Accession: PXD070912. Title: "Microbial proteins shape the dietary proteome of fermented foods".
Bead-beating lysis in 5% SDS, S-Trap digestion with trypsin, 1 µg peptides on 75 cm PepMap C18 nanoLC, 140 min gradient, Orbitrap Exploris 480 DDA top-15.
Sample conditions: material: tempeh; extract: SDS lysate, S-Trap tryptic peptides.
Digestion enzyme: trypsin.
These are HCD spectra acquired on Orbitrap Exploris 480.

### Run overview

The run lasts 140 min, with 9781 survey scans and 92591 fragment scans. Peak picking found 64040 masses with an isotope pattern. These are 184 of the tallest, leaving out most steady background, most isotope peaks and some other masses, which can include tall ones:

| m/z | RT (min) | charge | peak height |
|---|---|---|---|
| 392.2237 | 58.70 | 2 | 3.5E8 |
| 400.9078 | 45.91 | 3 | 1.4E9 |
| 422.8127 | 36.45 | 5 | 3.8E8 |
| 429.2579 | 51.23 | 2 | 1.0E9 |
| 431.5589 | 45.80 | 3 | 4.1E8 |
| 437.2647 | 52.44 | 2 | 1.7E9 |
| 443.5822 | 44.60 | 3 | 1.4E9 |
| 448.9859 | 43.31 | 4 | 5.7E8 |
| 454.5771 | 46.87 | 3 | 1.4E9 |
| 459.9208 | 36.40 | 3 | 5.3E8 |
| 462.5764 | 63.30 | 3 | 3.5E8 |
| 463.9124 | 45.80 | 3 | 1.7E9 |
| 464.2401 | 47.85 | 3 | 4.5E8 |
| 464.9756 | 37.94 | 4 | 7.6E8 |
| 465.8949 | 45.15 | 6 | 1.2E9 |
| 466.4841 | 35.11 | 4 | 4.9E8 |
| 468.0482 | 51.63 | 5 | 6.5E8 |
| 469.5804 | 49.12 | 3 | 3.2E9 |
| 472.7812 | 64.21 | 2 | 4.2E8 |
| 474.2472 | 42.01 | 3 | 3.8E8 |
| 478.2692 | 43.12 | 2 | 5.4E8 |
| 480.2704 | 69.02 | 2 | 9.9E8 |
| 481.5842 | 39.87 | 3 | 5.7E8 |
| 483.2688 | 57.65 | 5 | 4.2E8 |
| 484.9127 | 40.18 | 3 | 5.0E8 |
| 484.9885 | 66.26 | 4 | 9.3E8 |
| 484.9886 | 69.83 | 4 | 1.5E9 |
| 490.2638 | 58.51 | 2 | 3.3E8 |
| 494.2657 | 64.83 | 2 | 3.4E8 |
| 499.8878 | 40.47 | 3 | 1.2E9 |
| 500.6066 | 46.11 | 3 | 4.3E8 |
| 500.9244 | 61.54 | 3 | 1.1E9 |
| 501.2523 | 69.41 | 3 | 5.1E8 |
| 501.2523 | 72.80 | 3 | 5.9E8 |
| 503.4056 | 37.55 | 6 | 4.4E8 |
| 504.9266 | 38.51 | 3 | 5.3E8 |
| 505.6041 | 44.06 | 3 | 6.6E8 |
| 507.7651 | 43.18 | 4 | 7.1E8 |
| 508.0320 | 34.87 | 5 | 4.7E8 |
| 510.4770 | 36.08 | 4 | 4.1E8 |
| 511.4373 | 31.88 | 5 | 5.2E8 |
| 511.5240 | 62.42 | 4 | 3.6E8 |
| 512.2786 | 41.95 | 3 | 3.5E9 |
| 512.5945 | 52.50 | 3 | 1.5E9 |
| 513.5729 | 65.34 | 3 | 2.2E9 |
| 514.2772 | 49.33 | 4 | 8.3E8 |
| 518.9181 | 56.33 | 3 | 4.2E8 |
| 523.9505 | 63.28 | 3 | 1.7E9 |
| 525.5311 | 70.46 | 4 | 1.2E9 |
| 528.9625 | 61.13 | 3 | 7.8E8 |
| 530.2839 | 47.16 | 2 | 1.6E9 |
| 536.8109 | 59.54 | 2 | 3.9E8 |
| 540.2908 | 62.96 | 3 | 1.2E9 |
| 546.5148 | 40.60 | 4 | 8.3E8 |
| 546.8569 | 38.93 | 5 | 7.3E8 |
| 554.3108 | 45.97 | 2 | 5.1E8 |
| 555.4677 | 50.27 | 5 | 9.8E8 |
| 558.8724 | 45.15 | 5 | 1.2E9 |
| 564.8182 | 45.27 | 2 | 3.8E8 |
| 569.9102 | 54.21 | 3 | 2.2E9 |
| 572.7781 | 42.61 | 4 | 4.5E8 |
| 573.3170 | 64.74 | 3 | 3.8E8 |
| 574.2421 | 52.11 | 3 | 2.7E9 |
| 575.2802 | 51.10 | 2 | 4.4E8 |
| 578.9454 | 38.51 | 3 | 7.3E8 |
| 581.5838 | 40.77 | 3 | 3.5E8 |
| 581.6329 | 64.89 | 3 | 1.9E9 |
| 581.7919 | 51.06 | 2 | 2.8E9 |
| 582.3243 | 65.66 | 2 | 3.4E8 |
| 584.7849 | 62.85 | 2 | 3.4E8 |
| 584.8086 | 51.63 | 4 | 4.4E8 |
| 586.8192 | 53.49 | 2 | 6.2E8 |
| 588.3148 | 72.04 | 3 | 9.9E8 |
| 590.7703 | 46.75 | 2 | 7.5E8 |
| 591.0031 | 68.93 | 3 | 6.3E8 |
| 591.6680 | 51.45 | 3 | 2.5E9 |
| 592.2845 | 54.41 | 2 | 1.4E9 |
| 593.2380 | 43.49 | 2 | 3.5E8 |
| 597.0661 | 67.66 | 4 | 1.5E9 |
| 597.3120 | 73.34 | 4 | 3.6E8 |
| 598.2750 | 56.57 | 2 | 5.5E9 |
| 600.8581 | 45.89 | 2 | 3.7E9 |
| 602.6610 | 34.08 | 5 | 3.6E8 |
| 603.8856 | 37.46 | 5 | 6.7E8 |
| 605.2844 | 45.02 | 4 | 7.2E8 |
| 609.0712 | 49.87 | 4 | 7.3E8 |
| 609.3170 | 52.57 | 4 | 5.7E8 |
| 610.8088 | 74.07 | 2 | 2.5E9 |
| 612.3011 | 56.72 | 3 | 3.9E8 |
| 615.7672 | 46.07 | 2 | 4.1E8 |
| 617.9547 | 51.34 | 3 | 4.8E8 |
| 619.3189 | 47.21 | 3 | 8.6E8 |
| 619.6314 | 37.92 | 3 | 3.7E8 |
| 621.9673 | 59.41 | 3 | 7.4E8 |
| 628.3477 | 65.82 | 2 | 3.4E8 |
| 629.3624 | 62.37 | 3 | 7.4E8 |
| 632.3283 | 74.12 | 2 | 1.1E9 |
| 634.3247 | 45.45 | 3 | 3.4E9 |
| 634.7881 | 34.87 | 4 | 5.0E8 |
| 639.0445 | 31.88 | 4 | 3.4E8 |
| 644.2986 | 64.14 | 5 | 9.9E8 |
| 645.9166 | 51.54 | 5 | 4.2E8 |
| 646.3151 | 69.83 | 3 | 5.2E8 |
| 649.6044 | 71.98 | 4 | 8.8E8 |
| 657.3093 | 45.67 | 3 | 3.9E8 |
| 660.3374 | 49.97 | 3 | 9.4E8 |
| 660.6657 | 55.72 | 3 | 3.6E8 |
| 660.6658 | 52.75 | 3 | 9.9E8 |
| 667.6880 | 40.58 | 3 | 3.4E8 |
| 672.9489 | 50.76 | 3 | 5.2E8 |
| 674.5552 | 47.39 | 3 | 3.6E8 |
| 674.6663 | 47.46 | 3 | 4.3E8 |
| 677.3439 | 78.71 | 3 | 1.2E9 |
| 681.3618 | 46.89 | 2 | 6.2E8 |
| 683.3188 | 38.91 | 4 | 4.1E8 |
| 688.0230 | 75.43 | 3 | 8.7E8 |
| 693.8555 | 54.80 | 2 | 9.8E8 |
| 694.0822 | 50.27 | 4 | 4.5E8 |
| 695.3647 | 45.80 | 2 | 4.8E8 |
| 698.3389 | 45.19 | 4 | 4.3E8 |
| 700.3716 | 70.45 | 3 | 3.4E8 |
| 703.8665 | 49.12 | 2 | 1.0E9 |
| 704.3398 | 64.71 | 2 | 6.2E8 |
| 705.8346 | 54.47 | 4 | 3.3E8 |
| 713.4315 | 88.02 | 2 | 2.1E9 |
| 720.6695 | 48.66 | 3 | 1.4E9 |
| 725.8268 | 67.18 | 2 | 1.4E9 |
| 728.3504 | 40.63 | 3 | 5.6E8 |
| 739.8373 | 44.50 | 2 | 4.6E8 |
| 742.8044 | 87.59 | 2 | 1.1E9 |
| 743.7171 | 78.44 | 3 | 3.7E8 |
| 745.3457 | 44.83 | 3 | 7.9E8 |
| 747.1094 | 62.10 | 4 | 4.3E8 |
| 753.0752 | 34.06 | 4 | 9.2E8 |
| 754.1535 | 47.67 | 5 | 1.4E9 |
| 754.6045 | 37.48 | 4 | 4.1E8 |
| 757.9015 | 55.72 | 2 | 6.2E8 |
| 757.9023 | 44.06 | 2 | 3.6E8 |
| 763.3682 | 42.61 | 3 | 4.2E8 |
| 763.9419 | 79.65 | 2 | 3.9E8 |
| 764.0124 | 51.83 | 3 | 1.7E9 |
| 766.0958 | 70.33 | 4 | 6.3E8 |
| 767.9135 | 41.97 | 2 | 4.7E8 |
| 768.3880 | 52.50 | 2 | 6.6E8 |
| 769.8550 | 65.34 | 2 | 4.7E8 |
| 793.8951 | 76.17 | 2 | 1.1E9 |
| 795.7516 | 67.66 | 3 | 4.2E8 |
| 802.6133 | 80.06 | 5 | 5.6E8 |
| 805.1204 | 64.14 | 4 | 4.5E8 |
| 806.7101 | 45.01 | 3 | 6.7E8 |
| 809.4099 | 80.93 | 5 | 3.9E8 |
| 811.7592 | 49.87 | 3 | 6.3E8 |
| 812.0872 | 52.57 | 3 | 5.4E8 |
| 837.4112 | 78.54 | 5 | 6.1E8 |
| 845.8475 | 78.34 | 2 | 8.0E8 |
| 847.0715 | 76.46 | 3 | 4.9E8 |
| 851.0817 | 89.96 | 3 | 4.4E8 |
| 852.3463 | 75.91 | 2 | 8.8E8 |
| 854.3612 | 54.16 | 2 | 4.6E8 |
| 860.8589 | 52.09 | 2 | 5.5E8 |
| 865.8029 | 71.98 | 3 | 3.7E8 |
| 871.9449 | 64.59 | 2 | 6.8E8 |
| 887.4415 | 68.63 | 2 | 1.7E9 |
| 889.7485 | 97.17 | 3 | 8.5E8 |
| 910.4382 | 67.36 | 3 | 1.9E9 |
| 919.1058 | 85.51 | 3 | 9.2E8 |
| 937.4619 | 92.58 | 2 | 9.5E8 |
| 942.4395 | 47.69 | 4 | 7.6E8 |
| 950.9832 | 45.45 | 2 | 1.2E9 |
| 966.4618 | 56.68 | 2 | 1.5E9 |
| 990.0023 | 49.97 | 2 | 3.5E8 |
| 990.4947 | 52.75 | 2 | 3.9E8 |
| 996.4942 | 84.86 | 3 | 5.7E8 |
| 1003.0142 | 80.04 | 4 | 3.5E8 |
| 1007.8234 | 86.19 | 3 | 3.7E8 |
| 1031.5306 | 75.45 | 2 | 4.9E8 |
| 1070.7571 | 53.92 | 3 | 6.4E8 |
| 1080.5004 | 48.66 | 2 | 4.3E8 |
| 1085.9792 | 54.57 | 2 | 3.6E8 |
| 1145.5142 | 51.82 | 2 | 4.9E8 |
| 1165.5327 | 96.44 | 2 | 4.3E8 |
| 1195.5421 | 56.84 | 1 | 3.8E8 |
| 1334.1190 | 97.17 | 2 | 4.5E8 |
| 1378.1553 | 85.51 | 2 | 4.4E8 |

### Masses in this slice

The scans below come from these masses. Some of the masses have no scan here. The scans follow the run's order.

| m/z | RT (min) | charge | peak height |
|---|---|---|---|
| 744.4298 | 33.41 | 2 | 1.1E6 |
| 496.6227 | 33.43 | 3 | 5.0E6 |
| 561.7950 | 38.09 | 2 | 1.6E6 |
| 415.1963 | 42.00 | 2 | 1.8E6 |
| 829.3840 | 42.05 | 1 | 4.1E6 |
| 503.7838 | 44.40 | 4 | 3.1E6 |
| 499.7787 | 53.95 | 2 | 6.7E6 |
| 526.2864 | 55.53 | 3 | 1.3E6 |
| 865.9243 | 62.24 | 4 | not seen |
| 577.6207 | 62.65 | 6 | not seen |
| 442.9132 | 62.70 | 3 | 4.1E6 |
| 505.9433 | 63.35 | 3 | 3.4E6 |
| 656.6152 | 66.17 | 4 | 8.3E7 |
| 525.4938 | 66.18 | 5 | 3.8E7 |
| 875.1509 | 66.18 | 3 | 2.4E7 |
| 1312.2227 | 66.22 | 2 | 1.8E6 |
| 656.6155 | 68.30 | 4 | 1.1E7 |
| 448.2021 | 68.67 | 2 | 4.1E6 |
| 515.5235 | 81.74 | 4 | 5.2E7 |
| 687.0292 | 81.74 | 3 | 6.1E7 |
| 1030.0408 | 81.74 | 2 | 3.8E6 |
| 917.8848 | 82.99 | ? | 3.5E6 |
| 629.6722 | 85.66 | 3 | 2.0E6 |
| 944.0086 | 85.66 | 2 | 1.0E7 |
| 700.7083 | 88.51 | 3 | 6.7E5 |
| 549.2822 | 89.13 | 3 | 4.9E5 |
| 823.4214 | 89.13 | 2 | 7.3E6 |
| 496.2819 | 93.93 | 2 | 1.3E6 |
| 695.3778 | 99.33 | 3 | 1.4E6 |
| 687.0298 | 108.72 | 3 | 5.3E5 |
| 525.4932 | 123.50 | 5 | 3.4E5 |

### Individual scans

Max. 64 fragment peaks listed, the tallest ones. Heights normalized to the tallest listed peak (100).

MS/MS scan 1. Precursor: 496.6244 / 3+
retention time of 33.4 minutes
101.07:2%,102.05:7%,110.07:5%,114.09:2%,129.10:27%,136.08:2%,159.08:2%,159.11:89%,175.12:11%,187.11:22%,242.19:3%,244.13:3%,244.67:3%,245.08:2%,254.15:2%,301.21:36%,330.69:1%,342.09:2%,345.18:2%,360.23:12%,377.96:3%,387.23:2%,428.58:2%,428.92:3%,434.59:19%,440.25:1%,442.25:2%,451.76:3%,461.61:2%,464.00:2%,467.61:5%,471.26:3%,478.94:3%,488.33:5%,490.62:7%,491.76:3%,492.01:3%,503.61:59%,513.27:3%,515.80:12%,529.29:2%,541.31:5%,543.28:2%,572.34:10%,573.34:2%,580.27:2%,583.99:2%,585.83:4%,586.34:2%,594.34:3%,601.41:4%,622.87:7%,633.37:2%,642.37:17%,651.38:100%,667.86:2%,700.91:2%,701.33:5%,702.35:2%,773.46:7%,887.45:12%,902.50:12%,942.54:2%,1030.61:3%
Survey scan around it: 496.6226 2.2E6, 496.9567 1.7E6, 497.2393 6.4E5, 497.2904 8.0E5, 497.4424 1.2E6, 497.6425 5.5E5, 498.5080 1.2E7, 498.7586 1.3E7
Possible identities: {"SVGTLKEGDLKGKR": "99%"}
What each peak is:
* 175.12 = y1
* 360.23 = y3
* 488.33 = y4
* 244.67 = y4++
* 601.41 = y5
* 301.21 = y5++
* 773.46 = y7
* 387.23 = y7++
* 902.50 = y8
* 451.76 = y8++
* 515.80 = y9++
* 572.34 = y10++
* 622.87 = y11++
* 651.38 = y12++
* 434.59 = y12+++
* 700.91 = y13++
* 467.61 = y13+++
* 187.11 = b2
* 244.13 = b3
* 345.18 = b4
* 887.45 = b9
* 642.37 = y12-H2O++
* 440.25 = b5-H2O
* 491.76 = b10-H2O++
* 159.11 = a2
* 490.62 = precursor-H2O+++
* 159.08 = int(GT)
* 242.19 = int(LK)
* 102.05 = Imm-E

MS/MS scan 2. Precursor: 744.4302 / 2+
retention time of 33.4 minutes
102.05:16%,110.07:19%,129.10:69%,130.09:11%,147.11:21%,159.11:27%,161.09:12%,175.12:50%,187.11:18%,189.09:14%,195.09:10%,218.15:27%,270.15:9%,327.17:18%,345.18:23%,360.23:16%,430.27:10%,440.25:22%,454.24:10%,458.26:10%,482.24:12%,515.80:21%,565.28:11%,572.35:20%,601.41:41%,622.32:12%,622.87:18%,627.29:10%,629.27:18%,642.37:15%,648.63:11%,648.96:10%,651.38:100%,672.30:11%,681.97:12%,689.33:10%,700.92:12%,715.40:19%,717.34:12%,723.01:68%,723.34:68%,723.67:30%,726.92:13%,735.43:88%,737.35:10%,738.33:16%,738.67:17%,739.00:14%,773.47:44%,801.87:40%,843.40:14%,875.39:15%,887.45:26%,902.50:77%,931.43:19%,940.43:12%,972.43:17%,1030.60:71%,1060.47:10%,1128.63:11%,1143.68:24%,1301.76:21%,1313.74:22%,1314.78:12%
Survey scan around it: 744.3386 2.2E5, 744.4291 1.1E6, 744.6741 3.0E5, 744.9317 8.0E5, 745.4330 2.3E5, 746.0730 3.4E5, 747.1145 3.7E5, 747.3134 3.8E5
Same neutral mass as scan 1, in a different charge state and at about the same time. Recurring here: scan 1's y5, y7, y8, y9++, y10++, y11++, y12++ and y13++.
Possible identities: {"SVGTLKEGDLKGKR": "99%"}
What each peak is:
* 175.12 = y1
* 360.23 = y3
* 601.41 = y5
* 773.47 = y7
* 902.50 = y8
* 1030.60 = y9
* 515.80 = y9++
* 1143.68 = y10
* 572.35 = y10++
* 622.87 = y11++
* 1301.76 = y12
* 651.38 = y12++
* 700.92 = y13++
* 187.11 = b2
* 345.18 = b4
* 458.26 = b5
* 715.40 = b7
* 887.45 = b9
* 1128.63 = b11
* 1313.74 = b13
* 642.37 = y12-H2O++
* 327.17 = b4-H2O
* 440.25 = b5-H2O
* 159.11 = a2
* 430.27 = a5
* 735.43 = precursor-H2O++
* 102.05 = Imm-E

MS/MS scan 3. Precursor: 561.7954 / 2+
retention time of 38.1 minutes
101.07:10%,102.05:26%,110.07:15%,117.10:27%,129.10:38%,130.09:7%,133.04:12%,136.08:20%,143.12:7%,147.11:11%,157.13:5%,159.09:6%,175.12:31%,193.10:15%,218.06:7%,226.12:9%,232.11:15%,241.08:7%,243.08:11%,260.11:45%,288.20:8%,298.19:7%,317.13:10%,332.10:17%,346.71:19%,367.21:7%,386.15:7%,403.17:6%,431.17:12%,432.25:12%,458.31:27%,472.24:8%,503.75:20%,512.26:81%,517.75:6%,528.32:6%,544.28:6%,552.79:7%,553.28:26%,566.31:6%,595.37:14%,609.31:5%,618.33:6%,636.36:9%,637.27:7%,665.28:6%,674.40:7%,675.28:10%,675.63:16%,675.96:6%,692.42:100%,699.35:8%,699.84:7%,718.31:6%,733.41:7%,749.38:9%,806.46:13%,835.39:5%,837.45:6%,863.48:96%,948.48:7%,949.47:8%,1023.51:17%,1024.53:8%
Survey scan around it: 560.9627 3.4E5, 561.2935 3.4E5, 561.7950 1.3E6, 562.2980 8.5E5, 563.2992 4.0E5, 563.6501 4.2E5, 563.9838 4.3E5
Possible identities: {"VC(cam)GNPHGLIR": "99%"}
What each peak is:
* 175.12 = y1
* 288.20 = y2
* 458.31 = y4
* 595.37 = y5
* 298.19 = y5++
* 692.42 = y6
* 346.71 = y6++
* 806.46 = y7
* 863.48 = y8
* 432.25 = y8++
* 1023.51 = y9
* 512.26 = y9++
* 260.11 = b2
* 317.13 = b3
* 431.17 = b4
* 665.28 = b6
* 835.39 = b8
* 948.48 = b9
* 503.75 = y9-NH3++
* 232.11 = a2
* 403.17 = a4
* 552.79 = precursor-H2O++
* 553.28 = precursor-NH3++
* 218.06 = int(C(cam)G)
* 332.10 = int(C(cam)GN)
* 110.07 = Imm-H
* 133.04 = Imm-C(cam)

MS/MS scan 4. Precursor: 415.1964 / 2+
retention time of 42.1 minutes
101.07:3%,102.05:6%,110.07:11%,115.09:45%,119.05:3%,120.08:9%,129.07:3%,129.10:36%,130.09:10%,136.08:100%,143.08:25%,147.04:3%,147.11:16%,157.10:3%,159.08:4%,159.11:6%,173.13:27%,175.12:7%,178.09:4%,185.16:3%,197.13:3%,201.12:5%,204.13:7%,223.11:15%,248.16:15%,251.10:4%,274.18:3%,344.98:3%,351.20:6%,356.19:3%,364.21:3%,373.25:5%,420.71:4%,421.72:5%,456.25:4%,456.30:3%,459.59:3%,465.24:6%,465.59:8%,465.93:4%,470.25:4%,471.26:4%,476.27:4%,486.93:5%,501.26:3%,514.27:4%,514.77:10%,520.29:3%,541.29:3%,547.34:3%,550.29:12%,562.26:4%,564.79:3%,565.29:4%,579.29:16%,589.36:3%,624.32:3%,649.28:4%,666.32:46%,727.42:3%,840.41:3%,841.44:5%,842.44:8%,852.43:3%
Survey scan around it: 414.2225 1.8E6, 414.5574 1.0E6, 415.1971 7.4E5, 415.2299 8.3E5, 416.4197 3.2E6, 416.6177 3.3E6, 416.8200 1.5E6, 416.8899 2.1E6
Possible identities: {"YSNNFGK": "99%"}
What each peak is:
* 147.11 = y1
* 204.13 = y2
* 351.20 = y3
* 465.24 = y4
* 579.29 = y5
* 666.32 = y6
* 251.10 = b2
* 129.10 = y1-H2O
* 130.09 = y1-NH3
* 562.26 = y5-NH3
* 223.11 = a2
* 120.08 = Imm-F
* 136.08 = Imm-Y

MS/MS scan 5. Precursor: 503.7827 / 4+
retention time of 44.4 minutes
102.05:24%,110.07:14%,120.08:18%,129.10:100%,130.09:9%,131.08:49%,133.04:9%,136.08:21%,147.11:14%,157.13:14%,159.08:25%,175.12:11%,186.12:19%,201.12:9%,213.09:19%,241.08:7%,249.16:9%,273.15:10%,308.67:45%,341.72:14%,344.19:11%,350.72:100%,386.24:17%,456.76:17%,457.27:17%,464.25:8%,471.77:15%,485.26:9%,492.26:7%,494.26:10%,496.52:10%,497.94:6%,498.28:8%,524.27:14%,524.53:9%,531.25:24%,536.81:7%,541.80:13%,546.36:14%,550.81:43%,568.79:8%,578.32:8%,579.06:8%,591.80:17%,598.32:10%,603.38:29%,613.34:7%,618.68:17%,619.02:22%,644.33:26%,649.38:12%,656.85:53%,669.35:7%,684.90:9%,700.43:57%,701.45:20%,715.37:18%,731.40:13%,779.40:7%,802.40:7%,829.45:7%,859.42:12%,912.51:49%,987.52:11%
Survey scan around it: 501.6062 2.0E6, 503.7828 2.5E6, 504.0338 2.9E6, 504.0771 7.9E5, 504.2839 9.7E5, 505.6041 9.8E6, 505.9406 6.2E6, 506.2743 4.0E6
Possible identities: {"SASREIASGKIPDPGSLKAK": "99%"}
What each peak is:
* 147.11 = y1
* 546.36 = y5
* 603.38 = y6
* 700.43 = y7
* 350.72 = y7++
* 912.51 = y9
* 456.76 = y9++
* 649.38 = y13++
* 684.90 = y14++
* 618.68 = y18+++
* 159.08 = b2
* 531.25 = b5
* 644.33 = b6
* 715.37 = b7
* 802.40 = b8
* 859.42 = b9
* 987.52 = b10
* 494.26 = b10++
* 550.81 = b11++
* 656.85 = b13++
* 129.10 = y1-H2O
* 130.09 = y1-NH3
* 201.12 = y2-NH3
* 341.72 = y7-H2O++
* 485.26 = b10-H2O++
* 541.80 = b11-H2O++
* 131.08 = a2
* 186.12 = int(GK)
* 213.09 = int(PD)
* 273.15 = int(SGK)
* 344.19 = int(ASGK)
* 386.24 = int(SGKI)
* 102.05 = Imm-E
* 619.02 = y18+++ iso1

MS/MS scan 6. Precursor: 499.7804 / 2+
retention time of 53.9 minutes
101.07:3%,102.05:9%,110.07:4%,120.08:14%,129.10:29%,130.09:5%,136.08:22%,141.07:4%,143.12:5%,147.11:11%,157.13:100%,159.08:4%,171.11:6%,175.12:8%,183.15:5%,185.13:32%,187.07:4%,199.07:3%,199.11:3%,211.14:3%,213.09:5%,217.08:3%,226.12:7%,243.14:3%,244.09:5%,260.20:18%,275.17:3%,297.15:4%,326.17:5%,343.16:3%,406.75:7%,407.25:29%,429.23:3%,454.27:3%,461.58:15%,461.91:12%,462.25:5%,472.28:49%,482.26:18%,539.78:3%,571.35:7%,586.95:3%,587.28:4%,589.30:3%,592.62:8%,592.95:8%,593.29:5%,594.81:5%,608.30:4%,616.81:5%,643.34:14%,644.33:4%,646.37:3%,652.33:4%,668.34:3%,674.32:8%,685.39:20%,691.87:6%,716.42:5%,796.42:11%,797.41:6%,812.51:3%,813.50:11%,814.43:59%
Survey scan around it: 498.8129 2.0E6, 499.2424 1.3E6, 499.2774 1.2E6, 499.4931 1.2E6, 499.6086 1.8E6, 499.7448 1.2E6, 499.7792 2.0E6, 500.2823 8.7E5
Possible identities: {"AIENVPDLK": "99%"}
What each peak is:
* 147.11 = y1
* 260.20 = y2
* 472.28 = y4
* 685.39 = y6
* 814.43 = y7
* 185.13 = b2
* 129.10 = y1-H2O
* 130.09 = y1-NH3
* 454.27 = y4-H2O
* 796.42 = y7-H2O
* 157.13 = a2
* 213.09 = int(PD)
* 243.14 = int(IE)
* 244.09 = int(EN)
* 326.17 = int(PDL)
* 343.16 = int(ENV)
* 102.05 = Imm-E

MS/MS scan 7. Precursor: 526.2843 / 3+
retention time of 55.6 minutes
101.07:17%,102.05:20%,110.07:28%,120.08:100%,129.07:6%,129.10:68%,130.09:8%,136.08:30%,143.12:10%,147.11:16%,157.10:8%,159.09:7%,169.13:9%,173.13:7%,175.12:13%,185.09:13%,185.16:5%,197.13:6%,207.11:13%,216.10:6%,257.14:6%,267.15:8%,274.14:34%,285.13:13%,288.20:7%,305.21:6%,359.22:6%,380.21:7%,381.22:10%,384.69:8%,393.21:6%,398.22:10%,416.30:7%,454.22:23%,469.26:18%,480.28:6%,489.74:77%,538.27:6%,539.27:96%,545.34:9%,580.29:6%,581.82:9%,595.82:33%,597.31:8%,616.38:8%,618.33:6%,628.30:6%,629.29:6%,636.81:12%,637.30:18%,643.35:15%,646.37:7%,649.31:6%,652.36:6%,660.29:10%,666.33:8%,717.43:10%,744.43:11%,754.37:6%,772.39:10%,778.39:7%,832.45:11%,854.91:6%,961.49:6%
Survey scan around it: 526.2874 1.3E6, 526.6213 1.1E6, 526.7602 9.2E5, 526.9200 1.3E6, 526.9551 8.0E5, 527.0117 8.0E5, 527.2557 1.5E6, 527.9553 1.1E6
Possible identities: {"RAVDAQHEAVILPSA": "99%"}
What each peak is:
* 274.14 = y3
* 257.14 = b5++
* 778.39 = b7
* 454.22 = b8++
* 489.74 = b9++
* 539.27 = b10++
* 595.82 = b11++
* 652.36 = b12++
* 643.35 = b12-H2O++
* 101.07 = Imm-Q
* 102.05 = Imm-E
* 110.07 = Imm-H

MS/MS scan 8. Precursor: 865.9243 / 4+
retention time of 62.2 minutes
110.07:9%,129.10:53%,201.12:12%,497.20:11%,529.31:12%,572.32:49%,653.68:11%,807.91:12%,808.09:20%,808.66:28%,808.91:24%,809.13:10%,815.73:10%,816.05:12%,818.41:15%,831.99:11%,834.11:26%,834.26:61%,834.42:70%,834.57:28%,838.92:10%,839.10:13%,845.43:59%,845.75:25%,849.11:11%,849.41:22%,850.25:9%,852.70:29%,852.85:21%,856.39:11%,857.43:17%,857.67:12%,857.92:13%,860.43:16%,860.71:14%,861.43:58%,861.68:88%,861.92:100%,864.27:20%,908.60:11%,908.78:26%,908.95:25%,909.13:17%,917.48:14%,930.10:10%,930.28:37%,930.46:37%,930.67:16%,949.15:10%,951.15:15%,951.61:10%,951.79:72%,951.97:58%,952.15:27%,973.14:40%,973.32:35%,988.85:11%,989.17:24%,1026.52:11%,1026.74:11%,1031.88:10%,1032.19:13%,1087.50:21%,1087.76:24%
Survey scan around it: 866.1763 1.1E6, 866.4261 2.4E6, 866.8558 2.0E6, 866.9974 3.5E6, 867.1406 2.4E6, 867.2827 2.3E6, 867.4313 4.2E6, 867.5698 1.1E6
Possible identities: {"ETHELGAHFESLADKVTDHAAANVVGNKESQR": "60%"}
What each peak is:
* 818.41 = y7
* 917.48 = y8
* 951.15 = y27+++
* 988.85 = y28+++
* 497.20 = b4
* 815.73 = b23+++
* 861.43 = precursor-H2O++++
* 861.68 = precursor-NH3++++
* 110.07 = Imm-H
* 861.92 = precursor-NH3++++ iso1

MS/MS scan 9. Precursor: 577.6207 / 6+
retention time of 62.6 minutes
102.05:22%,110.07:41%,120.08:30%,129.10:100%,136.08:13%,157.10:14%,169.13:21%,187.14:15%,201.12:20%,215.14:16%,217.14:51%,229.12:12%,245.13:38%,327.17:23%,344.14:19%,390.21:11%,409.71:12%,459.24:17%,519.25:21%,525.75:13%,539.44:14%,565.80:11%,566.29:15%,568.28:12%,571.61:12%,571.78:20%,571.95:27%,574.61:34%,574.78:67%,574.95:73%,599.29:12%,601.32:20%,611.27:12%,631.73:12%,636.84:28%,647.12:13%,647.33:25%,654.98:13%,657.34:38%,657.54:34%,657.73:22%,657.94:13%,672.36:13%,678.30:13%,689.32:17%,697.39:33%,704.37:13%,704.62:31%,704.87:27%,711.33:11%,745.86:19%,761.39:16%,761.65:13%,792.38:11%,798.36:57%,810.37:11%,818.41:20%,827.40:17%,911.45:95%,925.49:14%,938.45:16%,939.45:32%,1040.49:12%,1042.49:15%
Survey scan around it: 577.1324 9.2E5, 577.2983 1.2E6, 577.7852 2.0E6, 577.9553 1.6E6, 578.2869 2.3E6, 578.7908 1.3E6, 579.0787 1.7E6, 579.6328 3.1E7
Possible identities: {"ETHELGAHFESLADKVTDHAAANVVGNKESQR": "90%"}
What each peak is:
* 390.21 = y3
* 519.25 = y4
* 761.39 = y6
* 818.41 = y7
* 409.71 = y7++
* 459.24 = y8++
* 565.80 = y10++
* 601.32 = y11++
* 636.84 = y12++
* 566.29 = y16+++
* 102.05 = a1
* 574.61 = precursor-H2O^6
* 574.78 = precursor-NH3^6
* 110.07 = Imm-H
* 120.08 = Imm-F
* 574.95 = precursor-NH3^6 iso1

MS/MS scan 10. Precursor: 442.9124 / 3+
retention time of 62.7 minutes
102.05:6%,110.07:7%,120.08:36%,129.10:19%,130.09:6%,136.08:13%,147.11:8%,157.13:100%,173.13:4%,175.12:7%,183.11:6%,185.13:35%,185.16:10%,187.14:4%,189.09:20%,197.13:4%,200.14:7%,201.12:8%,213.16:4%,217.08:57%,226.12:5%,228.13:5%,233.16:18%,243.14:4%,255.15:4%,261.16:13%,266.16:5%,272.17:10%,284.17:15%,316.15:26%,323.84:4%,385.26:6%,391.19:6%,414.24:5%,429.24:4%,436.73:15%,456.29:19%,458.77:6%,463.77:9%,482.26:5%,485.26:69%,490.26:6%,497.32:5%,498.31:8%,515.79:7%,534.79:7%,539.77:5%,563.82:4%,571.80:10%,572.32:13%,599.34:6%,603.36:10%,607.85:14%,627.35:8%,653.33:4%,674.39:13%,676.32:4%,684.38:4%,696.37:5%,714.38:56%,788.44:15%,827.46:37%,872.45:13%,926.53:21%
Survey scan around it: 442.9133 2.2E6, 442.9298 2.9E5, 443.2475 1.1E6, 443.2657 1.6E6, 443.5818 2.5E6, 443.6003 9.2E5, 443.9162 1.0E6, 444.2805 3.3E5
Possible identities: {"ALSEVISETLHK": "99%"}
What each peak is:
* 147.11 = y1
* 284.17 = y2
* 498.31 = y4
* 627.35 = y5
* 714.38 = y6
* 827.46 = y7
* 414.24 = y7++
* 926.53 = y8
* 463.77 = y8++
* 571.80 = y10++
* 185.13 = b2
* 129.10 = y1-H2O
* 130.09 = y1-NH3
* 266.16 = y2-H2O
* 696.37 = y6-H2O
* 482.26 = b5-H2O
* 157.13 = a2
* 316.15 = int(SEV)
* 102.05 = Imm-E
* 110.07 = Imm-H
Looks chimeric with: LALNKNAFALPR (3+), giving y2 272.17, y3 385.26, y4 456.29, y5 603.36, y6 674.39, y7 788.44

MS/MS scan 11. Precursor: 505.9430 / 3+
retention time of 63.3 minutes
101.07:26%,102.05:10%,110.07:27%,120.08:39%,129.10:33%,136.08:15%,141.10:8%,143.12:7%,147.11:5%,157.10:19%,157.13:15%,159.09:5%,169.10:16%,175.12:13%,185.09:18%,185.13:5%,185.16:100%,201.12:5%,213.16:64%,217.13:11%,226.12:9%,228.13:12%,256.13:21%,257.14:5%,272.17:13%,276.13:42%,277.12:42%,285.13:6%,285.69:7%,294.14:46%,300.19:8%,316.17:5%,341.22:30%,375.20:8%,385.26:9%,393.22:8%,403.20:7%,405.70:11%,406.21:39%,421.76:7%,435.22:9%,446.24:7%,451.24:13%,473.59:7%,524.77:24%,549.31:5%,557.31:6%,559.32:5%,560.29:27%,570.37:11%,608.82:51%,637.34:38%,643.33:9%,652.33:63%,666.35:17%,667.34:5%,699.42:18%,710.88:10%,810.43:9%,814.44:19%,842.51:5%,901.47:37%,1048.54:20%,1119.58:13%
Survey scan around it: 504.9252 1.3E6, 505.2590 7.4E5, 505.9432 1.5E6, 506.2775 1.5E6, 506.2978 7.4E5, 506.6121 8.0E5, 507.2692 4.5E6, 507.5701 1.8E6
Possible identities: {"LVSPAFSN(deam)EGKLPR": "99%"}
What each peak is:
* 175.12 = y1
* 272.17 = y2
* 385.26 = y3
* 570.37 = y5
* 285.69 = y5++
* 699.42 = y6
* 814.44 = y7
* 901.47 = y8
* 451.24 = y8++
* 1048.54 = y9
* 524.77 = y9++
* 1119.58 = y10
* 560.29 = y10++
* 608.82 = y11++
* 406.21 = y11+++
* 652.33 = y12++
* 435.22 = y12+++
* 213.16 = b2
* 300.19 = b3
* 643.33 = y12-H2O++
* 185.16 = a2
* 141.10 = int(PA-CO)
* 157.10 = int(SP-CO)
* 169.10 = int(PA)
* 185.09 = int(SP)
* 256.13 = int(SPA)
* 316.17 = int(PAF)
* 403.20 = int(SPAF)
* 102.05 = Imm-E
* 120.08 = Imm-F

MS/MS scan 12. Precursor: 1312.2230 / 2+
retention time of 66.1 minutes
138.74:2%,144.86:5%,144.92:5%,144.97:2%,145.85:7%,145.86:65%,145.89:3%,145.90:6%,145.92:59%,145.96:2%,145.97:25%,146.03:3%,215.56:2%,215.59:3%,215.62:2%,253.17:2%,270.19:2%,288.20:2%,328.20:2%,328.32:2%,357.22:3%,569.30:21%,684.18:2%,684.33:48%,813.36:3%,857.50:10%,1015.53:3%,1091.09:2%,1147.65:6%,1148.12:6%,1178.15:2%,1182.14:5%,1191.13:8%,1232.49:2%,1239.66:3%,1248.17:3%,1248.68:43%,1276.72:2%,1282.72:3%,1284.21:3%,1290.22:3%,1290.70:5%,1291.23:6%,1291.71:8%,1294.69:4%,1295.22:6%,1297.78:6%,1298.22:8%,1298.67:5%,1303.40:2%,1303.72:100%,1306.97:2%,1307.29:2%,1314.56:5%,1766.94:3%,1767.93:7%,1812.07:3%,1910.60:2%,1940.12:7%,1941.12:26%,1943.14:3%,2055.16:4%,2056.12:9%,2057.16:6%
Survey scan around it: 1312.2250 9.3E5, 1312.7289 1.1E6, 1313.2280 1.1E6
Possible identities: {"LRSPDDERKQIVTVEGGLSVISPK": "90%"}
What each peak is:
* 857.50 = y9
* 1940.12 = y18
* 2055.16 = y19
* 270.19 = b2
* 357.22 = b3
* 569.30 = b5
* 684.33 = b6
* 813.36 = b7
* 1766.94 = b15
* 253.17 = b2-NH3
* 1182.14 = b22-NH3++
* 1303.72 = precursor-NH3++

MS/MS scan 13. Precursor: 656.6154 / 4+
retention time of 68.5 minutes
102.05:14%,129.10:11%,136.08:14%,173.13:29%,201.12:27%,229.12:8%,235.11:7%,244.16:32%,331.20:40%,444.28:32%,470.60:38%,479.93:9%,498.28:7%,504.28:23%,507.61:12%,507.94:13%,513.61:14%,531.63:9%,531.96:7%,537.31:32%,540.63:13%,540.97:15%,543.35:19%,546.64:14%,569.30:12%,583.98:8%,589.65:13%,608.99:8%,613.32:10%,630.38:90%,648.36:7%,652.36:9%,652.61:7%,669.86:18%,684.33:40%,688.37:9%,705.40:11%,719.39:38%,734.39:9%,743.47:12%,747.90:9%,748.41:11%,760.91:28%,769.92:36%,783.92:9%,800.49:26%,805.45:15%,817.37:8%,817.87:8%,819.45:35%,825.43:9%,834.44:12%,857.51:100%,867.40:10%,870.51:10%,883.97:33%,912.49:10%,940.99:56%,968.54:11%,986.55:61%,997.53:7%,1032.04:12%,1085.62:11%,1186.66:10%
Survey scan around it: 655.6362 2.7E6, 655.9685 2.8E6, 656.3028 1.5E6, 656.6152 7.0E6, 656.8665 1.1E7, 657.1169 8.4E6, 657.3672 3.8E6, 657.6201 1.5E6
The same neutral mass as scan 12, in a different charge state, but 2 min later. Shared peaks include that scan's b5, b6 and y9.
Possible identities: {"LRSPDDERKQIVTVEGGLSVISPK": "99%"}
What each peak is:
* 244.16 = y2
* 331.20 = y3
* 444.28 = y4
* 543.35 = y5
* 630.38 = y6
* 743.47 = y7
* 800.49 = y8
* 857.51 = y9
* 986.55 = y10
* 1085.62 = y11
* 1186.66 = y12
* 569.30 = b5
* 684.33 = b6
* 613.32 = b10++
* 669.86 = b11++
* 719.39 = b12++
* 479.93 = b12+++
* 769.92 = b13++
* 513.61 = b13+++
* 819.45 = b14++
* 546.64 = b14+++
* 883.97 = b15++
* 589.65 = b15+++
* 912.49 = b16++
* 940.99 = b17++
* 997.53 = b18++
* 129.10 = y1-H2O
* 968.54 = y10-H2O
* 760.91 = b13-H2O++
* 1032.04 = b19-H2O++
* 652.36 = precursor-NH3++++
* 173.13 = int(VT-CO)
* 201.12 = int(VT)
* 229.12 = int(VE)
* 102.05 = Imm-E
* 652.61 = precursor-NH3++++ iso1

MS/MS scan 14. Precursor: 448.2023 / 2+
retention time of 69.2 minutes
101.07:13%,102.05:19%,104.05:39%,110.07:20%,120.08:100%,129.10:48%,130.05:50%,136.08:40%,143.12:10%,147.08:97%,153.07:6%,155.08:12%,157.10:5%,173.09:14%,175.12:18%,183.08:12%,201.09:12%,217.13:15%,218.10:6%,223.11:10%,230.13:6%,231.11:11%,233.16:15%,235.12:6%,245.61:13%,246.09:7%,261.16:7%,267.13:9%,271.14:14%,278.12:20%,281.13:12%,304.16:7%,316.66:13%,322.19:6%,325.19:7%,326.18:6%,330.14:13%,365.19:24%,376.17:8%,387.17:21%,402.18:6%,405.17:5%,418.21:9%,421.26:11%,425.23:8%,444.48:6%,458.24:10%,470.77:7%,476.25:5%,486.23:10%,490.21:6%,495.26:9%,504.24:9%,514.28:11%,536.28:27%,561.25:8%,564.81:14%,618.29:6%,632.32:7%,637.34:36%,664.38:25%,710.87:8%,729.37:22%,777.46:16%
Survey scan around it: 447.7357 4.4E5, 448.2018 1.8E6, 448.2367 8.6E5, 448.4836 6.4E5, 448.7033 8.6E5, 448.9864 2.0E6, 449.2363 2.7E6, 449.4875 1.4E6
Possible identities: {"EAFGVNMQ": "95%"}
What each peak is:
* 147.08 = y1
* 278.12 = y2
* 201.09 = b2
* 405.17 = b4
* 504.24 = b5
* 618.29 = b6
* 130.05 = y1-NH3
* 183.08 = b2-H2O
* 330.14 = b3-H2O
* 387.17 = b4-H2O
* 486.23 = b5-H2O
* 102.05 = a1
* 173.09 = a2
* 476.25 = a5
* 129.10 = int(GV-CO)
* 157.10 = int(GV)
* 271.14 = int(GVN)
* 304.16 = int(FGV)
* 402.18 = int(GVNM)
* 418.21 = int(FGVN)
* 101.07 = Imm-Q
* 104.05 = Imm-M
* 120.08 = Imm-F

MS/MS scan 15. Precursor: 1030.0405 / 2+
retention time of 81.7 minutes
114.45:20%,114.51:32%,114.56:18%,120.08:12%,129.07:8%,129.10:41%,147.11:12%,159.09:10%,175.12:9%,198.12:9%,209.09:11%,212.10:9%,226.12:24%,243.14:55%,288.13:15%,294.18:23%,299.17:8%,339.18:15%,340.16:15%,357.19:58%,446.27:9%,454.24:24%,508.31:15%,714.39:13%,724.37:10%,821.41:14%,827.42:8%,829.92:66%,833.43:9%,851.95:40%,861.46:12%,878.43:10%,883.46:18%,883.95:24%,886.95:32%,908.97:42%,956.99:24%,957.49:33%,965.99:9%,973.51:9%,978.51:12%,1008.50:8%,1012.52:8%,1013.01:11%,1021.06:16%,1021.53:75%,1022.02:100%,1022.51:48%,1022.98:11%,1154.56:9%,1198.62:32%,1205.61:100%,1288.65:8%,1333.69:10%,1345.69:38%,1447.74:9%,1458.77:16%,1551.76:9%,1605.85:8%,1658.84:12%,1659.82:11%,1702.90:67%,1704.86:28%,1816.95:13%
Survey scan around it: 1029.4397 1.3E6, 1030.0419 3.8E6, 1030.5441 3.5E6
Possible identities: {"NKNPFLFGSNRFETLFK": "99%"}
What each peak is:
* 147.11 = y1
* 294.18 = y2
* 508.31 = y4
* 1198.62 = y10
* 1345.69 = y11
* 1458.77 = y12
* 1605.85 = y13
* 1702.90 = y14
* 851.95 = y14++
* 1816.95 = y15
* 908.97 = y15++
* 243.14 = b2
* 357.19 = b3
* 454.24 = b4
* 714.39 = b6
* 861.46 = b7
* 1551.76 = b13
* 883.46 = b15++
* 956.99 = b16++
* 129.10 = y1-H2O
* 226.12 = b2-NH3
* 339.18 = b3-H2O
* 340.16 = b3-NH3
* 1021.53 = precursor-NH3++
* 212.10 = int(NP)
* 120.08 = Imm-F
* 883.95 = b15++ iso1
* 957.49 = b16++ iso1

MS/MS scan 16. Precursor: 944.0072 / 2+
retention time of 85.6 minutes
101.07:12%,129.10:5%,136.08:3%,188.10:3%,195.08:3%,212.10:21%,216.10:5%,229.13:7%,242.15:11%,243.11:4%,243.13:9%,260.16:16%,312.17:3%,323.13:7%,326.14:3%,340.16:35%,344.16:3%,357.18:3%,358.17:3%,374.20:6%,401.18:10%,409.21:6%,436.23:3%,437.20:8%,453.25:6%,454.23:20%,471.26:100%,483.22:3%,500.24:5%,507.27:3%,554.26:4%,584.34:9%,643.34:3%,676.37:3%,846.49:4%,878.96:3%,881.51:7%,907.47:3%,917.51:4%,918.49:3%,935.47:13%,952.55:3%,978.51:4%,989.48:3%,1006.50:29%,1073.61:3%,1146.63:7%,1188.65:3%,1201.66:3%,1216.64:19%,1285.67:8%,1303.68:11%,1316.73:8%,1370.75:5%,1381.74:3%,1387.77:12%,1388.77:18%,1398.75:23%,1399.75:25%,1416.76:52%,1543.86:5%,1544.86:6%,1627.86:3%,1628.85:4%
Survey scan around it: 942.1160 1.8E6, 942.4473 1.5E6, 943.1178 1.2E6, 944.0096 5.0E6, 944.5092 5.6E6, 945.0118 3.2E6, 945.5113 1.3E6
Possible identities: {"NTQGVAGLGHAPISLPNQL": "99%"}
What each peak is:
* 260.16 = y2
* 374.20 = y3
* 471.26 = y4
* 584.34 = y5
* 881.51 = y8
* 952.55 = y9
* 1146.63 = y11
* 1316.73 = y13
* 1387.77 = y14
* 1543.86 = y16
* 216.10 = b2
* 344.16 = b3
* 401.18 = b4
* 500.24 = b5
* 935.47 = b10
* 1006.50 = b11
* 1216.64 = b13
* 1303.68 = b14
* 1416.76 = b15
* 1627.86 = b17
* 242.15 = y2-H2O
* 243.13 = y2-NH3
* 357.18 = y3-NH3
* 453.25 = y4-H2O
* 454.23 = y4-NH3
* 1370.75 = y14-NH3
* 326.14 = b3-H2O
* 483.22 = b5-NH3
* 554.26 = b6-NH3
* 989.48 = b11-NH3
* 1285.67 = b14-H2O
* 643.34 = b14-H2O++
* 1398.75 = b15-H2O
* 188.10 = a2
* 907.47 = a10
* 978.51 = a11
* 1188.65 = a13
* 1388.77 = a15
* 212.10 = int(PN)
* 243.11 = int(NQ)
* 340.16 = int(PNQ)
* 101.07 = Imm-Q
* 1399.75 = b15-H2O iso1
* 1544.86 = y16 iso1

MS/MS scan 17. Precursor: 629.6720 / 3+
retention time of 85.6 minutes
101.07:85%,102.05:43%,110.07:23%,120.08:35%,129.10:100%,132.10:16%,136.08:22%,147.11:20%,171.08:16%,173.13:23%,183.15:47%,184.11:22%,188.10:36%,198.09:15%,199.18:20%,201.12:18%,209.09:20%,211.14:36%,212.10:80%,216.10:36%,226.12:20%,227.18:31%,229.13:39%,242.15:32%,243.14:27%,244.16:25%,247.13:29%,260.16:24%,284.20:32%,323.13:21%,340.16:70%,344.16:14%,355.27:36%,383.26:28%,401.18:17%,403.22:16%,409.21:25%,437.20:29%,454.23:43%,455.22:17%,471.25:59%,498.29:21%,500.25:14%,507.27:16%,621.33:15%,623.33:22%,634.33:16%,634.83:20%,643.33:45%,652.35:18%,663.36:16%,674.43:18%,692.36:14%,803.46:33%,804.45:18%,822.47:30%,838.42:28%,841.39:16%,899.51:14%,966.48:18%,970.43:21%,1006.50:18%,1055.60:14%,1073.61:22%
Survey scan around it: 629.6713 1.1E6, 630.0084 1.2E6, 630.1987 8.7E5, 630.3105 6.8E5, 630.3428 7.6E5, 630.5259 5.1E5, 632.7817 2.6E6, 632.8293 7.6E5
Same neutral mass as scan 16, in a different charge state and at about the same time. Recurring here: scan 16's b2, b3, b4, b5, b11, y2 and y4.
Possible identities: {"NTQGVAGLGHAPISLPNQL": "99%"}
What each peak is:
* 132.10 = y1
* 260.16 = y2
* 471.25 = y4
* 216.10 = b2
* 344.16 = b3
* 401.18 = b4
* 500.25 = b5
* 1006.50 = b11
* 652.35 = b14++
* 242.15 = y2-H2O
* 243.14 = y2-NH3
* 454.23 = y4-NH3
* 198.09 = b2-H2O
* 643.33 = b14-H2O++
* 188.10 = a2
* 340.16 = int(PNQ)
* 101.07 = Imm-Q
* 110.07 = Imm-H

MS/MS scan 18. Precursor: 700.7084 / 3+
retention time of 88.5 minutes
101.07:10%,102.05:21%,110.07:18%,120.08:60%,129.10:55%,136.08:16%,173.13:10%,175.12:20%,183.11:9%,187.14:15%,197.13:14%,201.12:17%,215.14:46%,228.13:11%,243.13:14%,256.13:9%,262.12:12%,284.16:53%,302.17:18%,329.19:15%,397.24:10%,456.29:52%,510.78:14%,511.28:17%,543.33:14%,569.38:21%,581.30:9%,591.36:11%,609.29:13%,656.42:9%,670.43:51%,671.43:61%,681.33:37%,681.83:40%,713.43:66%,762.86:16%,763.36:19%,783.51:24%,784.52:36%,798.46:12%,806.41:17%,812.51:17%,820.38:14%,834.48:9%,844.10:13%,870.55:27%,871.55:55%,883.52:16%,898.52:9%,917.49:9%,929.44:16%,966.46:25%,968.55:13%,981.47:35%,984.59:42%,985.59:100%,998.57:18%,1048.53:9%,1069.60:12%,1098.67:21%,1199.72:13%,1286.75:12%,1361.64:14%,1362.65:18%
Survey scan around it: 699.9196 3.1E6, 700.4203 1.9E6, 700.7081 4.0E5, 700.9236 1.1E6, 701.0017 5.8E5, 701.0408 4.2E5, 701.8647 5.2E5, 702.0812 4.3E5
Possible identities: {"SAM(ox)QAGIDKLADAVGLTLGPR": "90%"}
What each peak is:
* 175.12 = y1
* 329.19 = y3
* 543.33 = y5
* 656.42 = y6
* 713.43 = y7
* 812.51 = y8
* 883.52 = y9
* 998.57 = y10
* 1069.60 = y11
* 798.46 = y16++
* 609.29 = b12++
* 101.07 = Imm-Q
Looks chimeric with: ISTLNSLTLPALR (2+), giving b2 201.12, b3 302.17, y4 456.29, y5 569.38, y6 670.43, y7 783.51, y9 984.59

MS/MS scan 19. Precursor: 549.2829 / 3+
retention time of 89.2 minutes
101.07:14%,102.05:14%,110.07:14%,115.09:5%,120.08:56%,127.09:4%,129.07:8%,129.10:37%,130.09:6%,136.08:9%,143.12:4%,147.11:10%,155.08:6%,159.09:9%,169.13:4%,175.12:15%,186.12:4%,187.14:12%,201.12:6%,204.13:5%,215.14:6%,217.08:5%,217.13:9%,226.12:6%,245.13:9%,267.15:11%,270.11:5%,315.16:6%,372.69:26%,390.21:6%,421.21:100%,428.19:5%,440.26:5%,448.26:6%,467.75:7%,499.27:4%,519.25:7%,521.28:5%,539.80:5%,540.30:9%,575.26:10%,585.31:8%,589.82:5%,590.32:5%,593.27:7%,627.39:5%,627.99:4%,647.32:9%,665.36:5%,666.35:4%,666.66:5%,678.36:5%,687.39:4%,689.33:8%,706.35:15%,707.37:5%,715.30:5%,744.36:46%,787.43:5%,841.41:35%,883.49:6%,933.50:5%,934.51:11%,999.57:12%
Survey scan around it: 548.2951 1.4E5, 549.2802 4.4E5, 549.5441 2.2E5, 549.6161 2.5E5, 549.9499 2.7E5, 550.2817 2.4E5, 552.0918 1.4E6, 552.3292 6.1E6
Possible identities: {"NPFSFLVPPQESQR": "99%"}
What each peak is:
* 175.12 = y1
* 390.21 = y3
* 519.25 = y4
* 647.32 = y5
* 744.36 = y6
* 372.69 = y6++
* 841.41 = y7
* 421.21 = y7++
* 593.27 = b5
* 706.35 = b6
* 428.19 = b4-H2O
* 575.26 = b5-H2O
* 689.33 = b6-NH3
* 678.36 = a6
* 217.08 = int(ES)
* 217.13 = int(PF-CO)
* 226.12 = int(PQ)
* 245.13 = int(PF)
* 101.07 = Imm-Q
* 102.05 = Imm-E
* 120.08 = Imm-F

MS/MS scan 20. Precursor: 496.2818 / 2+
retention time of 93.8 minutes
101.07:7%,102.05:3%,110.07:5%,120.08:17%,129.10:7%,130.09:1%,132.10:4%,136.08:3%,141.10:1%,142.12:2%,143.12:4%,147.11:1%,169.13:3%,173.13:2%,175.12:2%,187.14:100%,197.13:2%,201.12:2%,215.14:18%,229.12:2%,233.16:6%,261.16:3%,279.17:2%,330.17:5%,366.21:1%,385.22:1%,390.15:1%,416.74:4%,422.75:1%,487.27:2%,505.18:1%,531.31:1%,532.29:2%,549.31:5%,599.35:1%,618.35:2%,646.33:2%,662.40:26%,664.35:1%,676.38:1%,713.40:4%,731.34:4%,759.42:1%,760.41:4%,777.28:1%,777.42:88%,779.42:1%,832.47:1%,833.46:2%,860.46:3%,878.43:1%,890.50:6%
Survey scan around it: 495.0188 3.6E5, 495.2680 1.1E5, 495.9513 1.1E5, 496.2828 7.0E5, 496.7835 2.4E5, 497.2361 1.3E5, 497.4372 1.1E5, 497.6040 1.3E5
Possible identities: {"TLDIRNFL": "99%"}
What each peak is:
* 132.10 = y1
* 279.17 = y2
* 549.31 = y4
* 662.40 = y5
* 777.42 = y6
* 890.50 = y7
* 215.14 = b2
* 330.17 = b3
* 599.35 = b5
* 713.40 = b6
* 860.46 = b7
* 261.16 = y2-H2O
* 532.29 = y4-NH3
* 759.42 = y6-H2O
* 197.13 = b2-H2O
* 187.14 = a2
* 832.47 = a7
* 487.27 = precursor-H2O++
* 201.12 = int(LD-CO)
* 229.12 = int(LD)
* 385.22 = int(DIR)
* 120.08 = Imm-F

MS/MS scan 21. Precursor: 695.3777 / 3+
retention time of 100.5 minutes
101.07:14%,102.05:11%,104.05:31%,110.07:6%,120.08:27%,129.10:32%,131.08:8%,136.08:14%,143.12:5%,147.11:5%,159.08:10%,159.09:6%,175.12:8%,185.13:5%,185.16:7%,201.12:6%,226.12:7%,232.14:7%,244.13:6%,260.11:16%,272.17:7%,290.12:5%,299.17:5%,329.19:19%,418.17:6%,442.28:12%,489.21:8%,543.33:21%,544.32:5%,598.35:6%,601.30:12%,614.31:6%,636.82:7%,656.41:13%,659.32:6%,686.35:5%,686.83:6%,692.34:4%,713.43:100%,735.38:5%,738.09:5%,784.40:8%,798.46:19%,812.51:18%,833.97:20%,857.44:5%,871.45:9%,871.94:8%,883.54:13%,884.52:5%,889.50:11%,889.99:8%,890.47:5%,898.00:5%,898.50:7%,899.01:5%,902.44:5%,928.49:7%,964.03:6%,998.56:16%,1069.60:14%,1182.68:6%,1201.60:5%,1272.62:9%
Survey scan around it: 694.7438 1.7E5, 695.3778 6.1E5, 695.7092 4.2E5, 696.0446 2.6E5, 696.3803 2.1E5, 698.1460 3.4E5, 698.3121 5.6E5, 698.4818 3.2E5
Relative to scan 18, this peptide measures about 15.99 Da lighter. Recurring here: scan 18's y5, y6, y7, y8, y9, y10, y11 and y16++. Shifted by that mass, divided by the ion's charge: scan 18's b12++ to 601.30.
Possible identities: {"SAMQAGIDKLADAVGLTLGPR": "99%"}
What each peak is:
* 175.12 = y1
* 272.17 = y2
* 329.19 = y3
* 442.28 = y4
* 543.33 = y5
* 656.41 = y6
* 713.43 = y7
* 812.51 = y8
* 883.54 = y9
* 998.56 = y10
* 1069.60 = y11
* 1182.68 = y12
* 798.46 = y16++
* 833.97 = y17++
* 898.00 = y18++
* 159.08 = b2
* 290.12 = b3
* 418.17 = b4
* 489.21 = b5
* 659.32 = b7
* 902.44 = b9
* 1201.60 = b12
* 601.30 = b12++
* 1272.62 = b13
* 636.82 = b13++
* 686.35 = b14++
* 889.50 = y18-NH3++
* 131.08 = a2
* 185.13 = int(LA)
* 244.13 = int(DK)
* 260.11 = int(MQ)
* 101.07 = Imm-Q
* 104.05 = Imm-M
* 898.50 = y18++ iso1

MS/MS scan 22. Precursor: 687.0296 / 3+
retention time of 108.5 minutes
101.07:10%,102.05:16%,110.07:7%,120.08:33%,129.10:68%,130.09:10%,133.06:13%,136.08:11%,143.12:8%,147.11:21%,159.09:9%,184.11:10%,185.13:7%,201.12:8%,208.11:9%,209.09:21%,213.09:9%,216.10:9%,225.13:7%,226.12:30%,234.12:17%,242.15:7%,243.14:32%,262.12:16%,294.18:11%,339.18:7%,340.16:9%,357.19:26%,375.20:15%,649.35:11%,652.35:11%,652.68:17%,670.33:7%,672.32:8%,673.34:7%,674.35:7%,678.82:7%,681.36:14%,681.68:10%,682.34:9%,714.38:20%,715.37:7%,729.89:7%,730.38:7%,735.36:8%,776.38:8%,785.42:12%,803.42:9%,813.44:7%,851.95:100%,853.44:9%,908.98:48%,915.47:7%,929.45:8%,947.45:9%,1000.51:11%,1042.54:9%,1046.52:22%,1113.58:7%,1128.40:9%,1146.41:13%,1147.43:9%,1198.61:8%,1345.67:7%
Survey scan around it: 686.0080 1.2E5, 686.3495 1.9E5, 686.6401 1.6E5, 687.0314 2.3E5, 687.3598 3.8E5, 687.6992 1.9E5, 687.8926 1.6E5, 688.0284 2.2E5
The same neutral mass as scan 15, at another charge, but 27 min later. Shared peaks include scan 15's b3, b6, y1, y2, y10, y11, y14++ and y15++.
Possible identities: {"NKNPFLFGSNRFETLFK": "99%"}
What each peak is:
* 147.11 = y1
* 294.18 = y2
* 1198.61 = y10
* 1345.67 = y11
* 673.34 = y11++
* 729.89 = y12++
* 803.42 = y13++
* 851.95 = y14++
* 908.98 = y15++
* 243.14 = b2
* 357.19 = b3
* 714.38 = b6
* 776.38 = b13++
* 129.10 = y1-H2O
* 130.09 = y1-NH3
* 225.13 = b2-H2O
* 226.12 = b2-NH3
* 339.18 = b3-H2O
* 340.16 = b3-NH3
* 681.36 = precursor-NH3+++
* 102.05 = Imm-E
* 120.08 = Imm-F

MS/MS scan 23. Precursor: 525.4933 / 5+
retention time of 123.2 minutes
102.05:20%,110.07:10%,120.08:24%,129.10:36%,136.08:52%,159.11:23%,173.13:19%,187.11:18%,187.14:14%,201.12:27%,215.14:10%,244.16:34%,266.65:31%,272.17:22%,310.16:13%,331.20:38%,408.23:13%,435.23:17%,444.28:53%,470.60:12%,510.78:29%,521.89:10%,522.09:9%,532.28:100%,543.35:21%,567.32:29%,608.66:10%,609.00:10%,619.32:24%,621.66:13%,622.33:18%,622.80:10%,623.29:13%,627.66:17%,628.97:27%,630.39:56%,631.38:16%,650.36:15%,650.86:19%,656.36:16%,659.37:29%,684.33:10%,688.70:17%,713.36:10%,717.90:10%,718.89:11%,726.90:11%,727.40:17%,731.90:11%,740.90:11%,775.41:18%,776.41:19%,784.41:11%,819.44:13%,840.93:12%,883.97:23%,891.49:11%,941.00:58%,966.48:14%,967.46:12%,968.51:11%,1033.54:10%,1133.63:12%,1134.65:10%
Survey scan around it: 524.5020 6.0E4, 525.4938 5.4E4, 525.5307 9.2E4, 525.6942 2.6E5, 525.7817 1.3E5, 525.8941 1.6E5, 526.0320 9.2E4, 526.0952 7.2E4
Same neutral mass as scan 13, at another charge, but 55 min later. Shared peaks include that scan's b14++, b15++, b17++, y2, y3, y4, y5 and y6.
Possible identities: {"LRSPDDERKQIVTVEGGLSVISPK": "90%"}
What each peak is:
* 244.16 = y2
* 331.20 = y3
* 444.28 = y4
* 543.35 = y5
* 630.39 = y6
* 684.33 = b6
* 819.44 = b14++
* 883.97 = b15++
* 608.66 = b16+++
* 941.00 = b17++
* 627.66 = b17+++
* 727.40 = b20+++
* 129.10 = y1-H2O
* 521.89 = precursor-H2O^5
* 522.09 = precursor-NH3^5
* 102.05 = Imm-E

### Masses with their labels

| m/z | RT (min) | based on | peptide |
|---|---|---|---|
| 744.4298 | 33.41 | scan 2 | SVGTLKEGDLKGKR |
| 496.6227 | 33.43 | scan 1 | SVGTLKEGDLKGKR |
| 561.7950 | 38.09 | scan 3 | VC(cam)GNPHGLIR |
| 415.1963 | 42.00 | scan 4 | YSNNFGK |
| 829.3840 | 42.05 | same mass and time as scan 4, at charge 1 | YSNNFGK |
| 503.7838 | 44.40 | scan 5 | SASREIASGKIPDPGSLKAK |
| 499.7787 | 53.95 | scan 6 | AIENVPDLK |
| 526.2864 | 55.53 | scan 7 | RAVDAQHEAVILPSA |
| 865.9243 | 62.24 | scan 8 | ETHELGAHFESLADKVTDHAAANVVGNKESQR (uncertain) |
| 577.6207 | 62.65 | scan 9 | ETHELGAHFESLADKVTDHAAANVVGNKESQR |
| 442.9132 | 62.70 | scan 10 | ALSEVISETLHK |
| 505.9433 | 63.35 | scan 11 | LVSPAFSN(deam)EGKLPR |
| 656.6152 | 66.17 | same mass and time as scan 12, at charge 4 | LRSPDDERKQIVTVEGGLSVISPK |
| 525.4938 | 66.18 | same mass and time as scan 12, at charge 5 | LRSPDDERKQIVTVEGGLSVISPK |
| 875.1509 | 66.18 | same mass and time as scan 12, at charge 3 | LRSPDDERKQIVTVEGGLSVISPK |
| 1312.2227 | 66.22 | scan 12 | LRSPDDERKQIVTVEGGLSVISPK |
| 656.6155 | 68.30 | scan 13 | LRSPDDERKQIVTVEGGLSVISPK |
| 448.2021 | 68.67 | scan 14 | EAFGVNMQ |
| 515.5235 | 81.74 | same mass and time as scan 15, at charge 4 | NKNPFLFGSNRFETLFK |
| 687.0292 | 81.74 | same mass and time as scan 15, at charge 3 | NKNPFLFGSNRFETLFK |
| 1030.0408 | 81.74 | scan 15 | NKNPFLFGSNRFETLFK |
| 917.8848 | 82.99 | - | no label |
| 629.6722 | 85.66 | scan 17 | NTQGVAGLGHAPISLPNQL |
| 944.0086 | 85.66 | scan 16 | NTQGVAGLGHAPISLPNQL |
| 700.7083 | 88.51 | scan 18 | SAM(ox)QAGIDKLADAVGLTLGPR |
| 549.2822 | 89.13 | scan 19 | NPFSFLVPPQESQR |
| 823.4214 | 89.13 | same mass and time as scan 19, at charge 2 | NPFSFLVPPQESQR |
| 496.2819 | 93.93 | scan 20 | TLDIRNFL |
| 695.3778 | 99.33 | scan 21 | SAMQAGIDKLADAVGLTLGPR |
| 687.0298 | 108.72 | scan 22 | NKNPFLFGSNRFETLFK |
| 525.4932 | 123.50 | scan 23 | LRSPDDERKQIVTVEGGLSVISPK |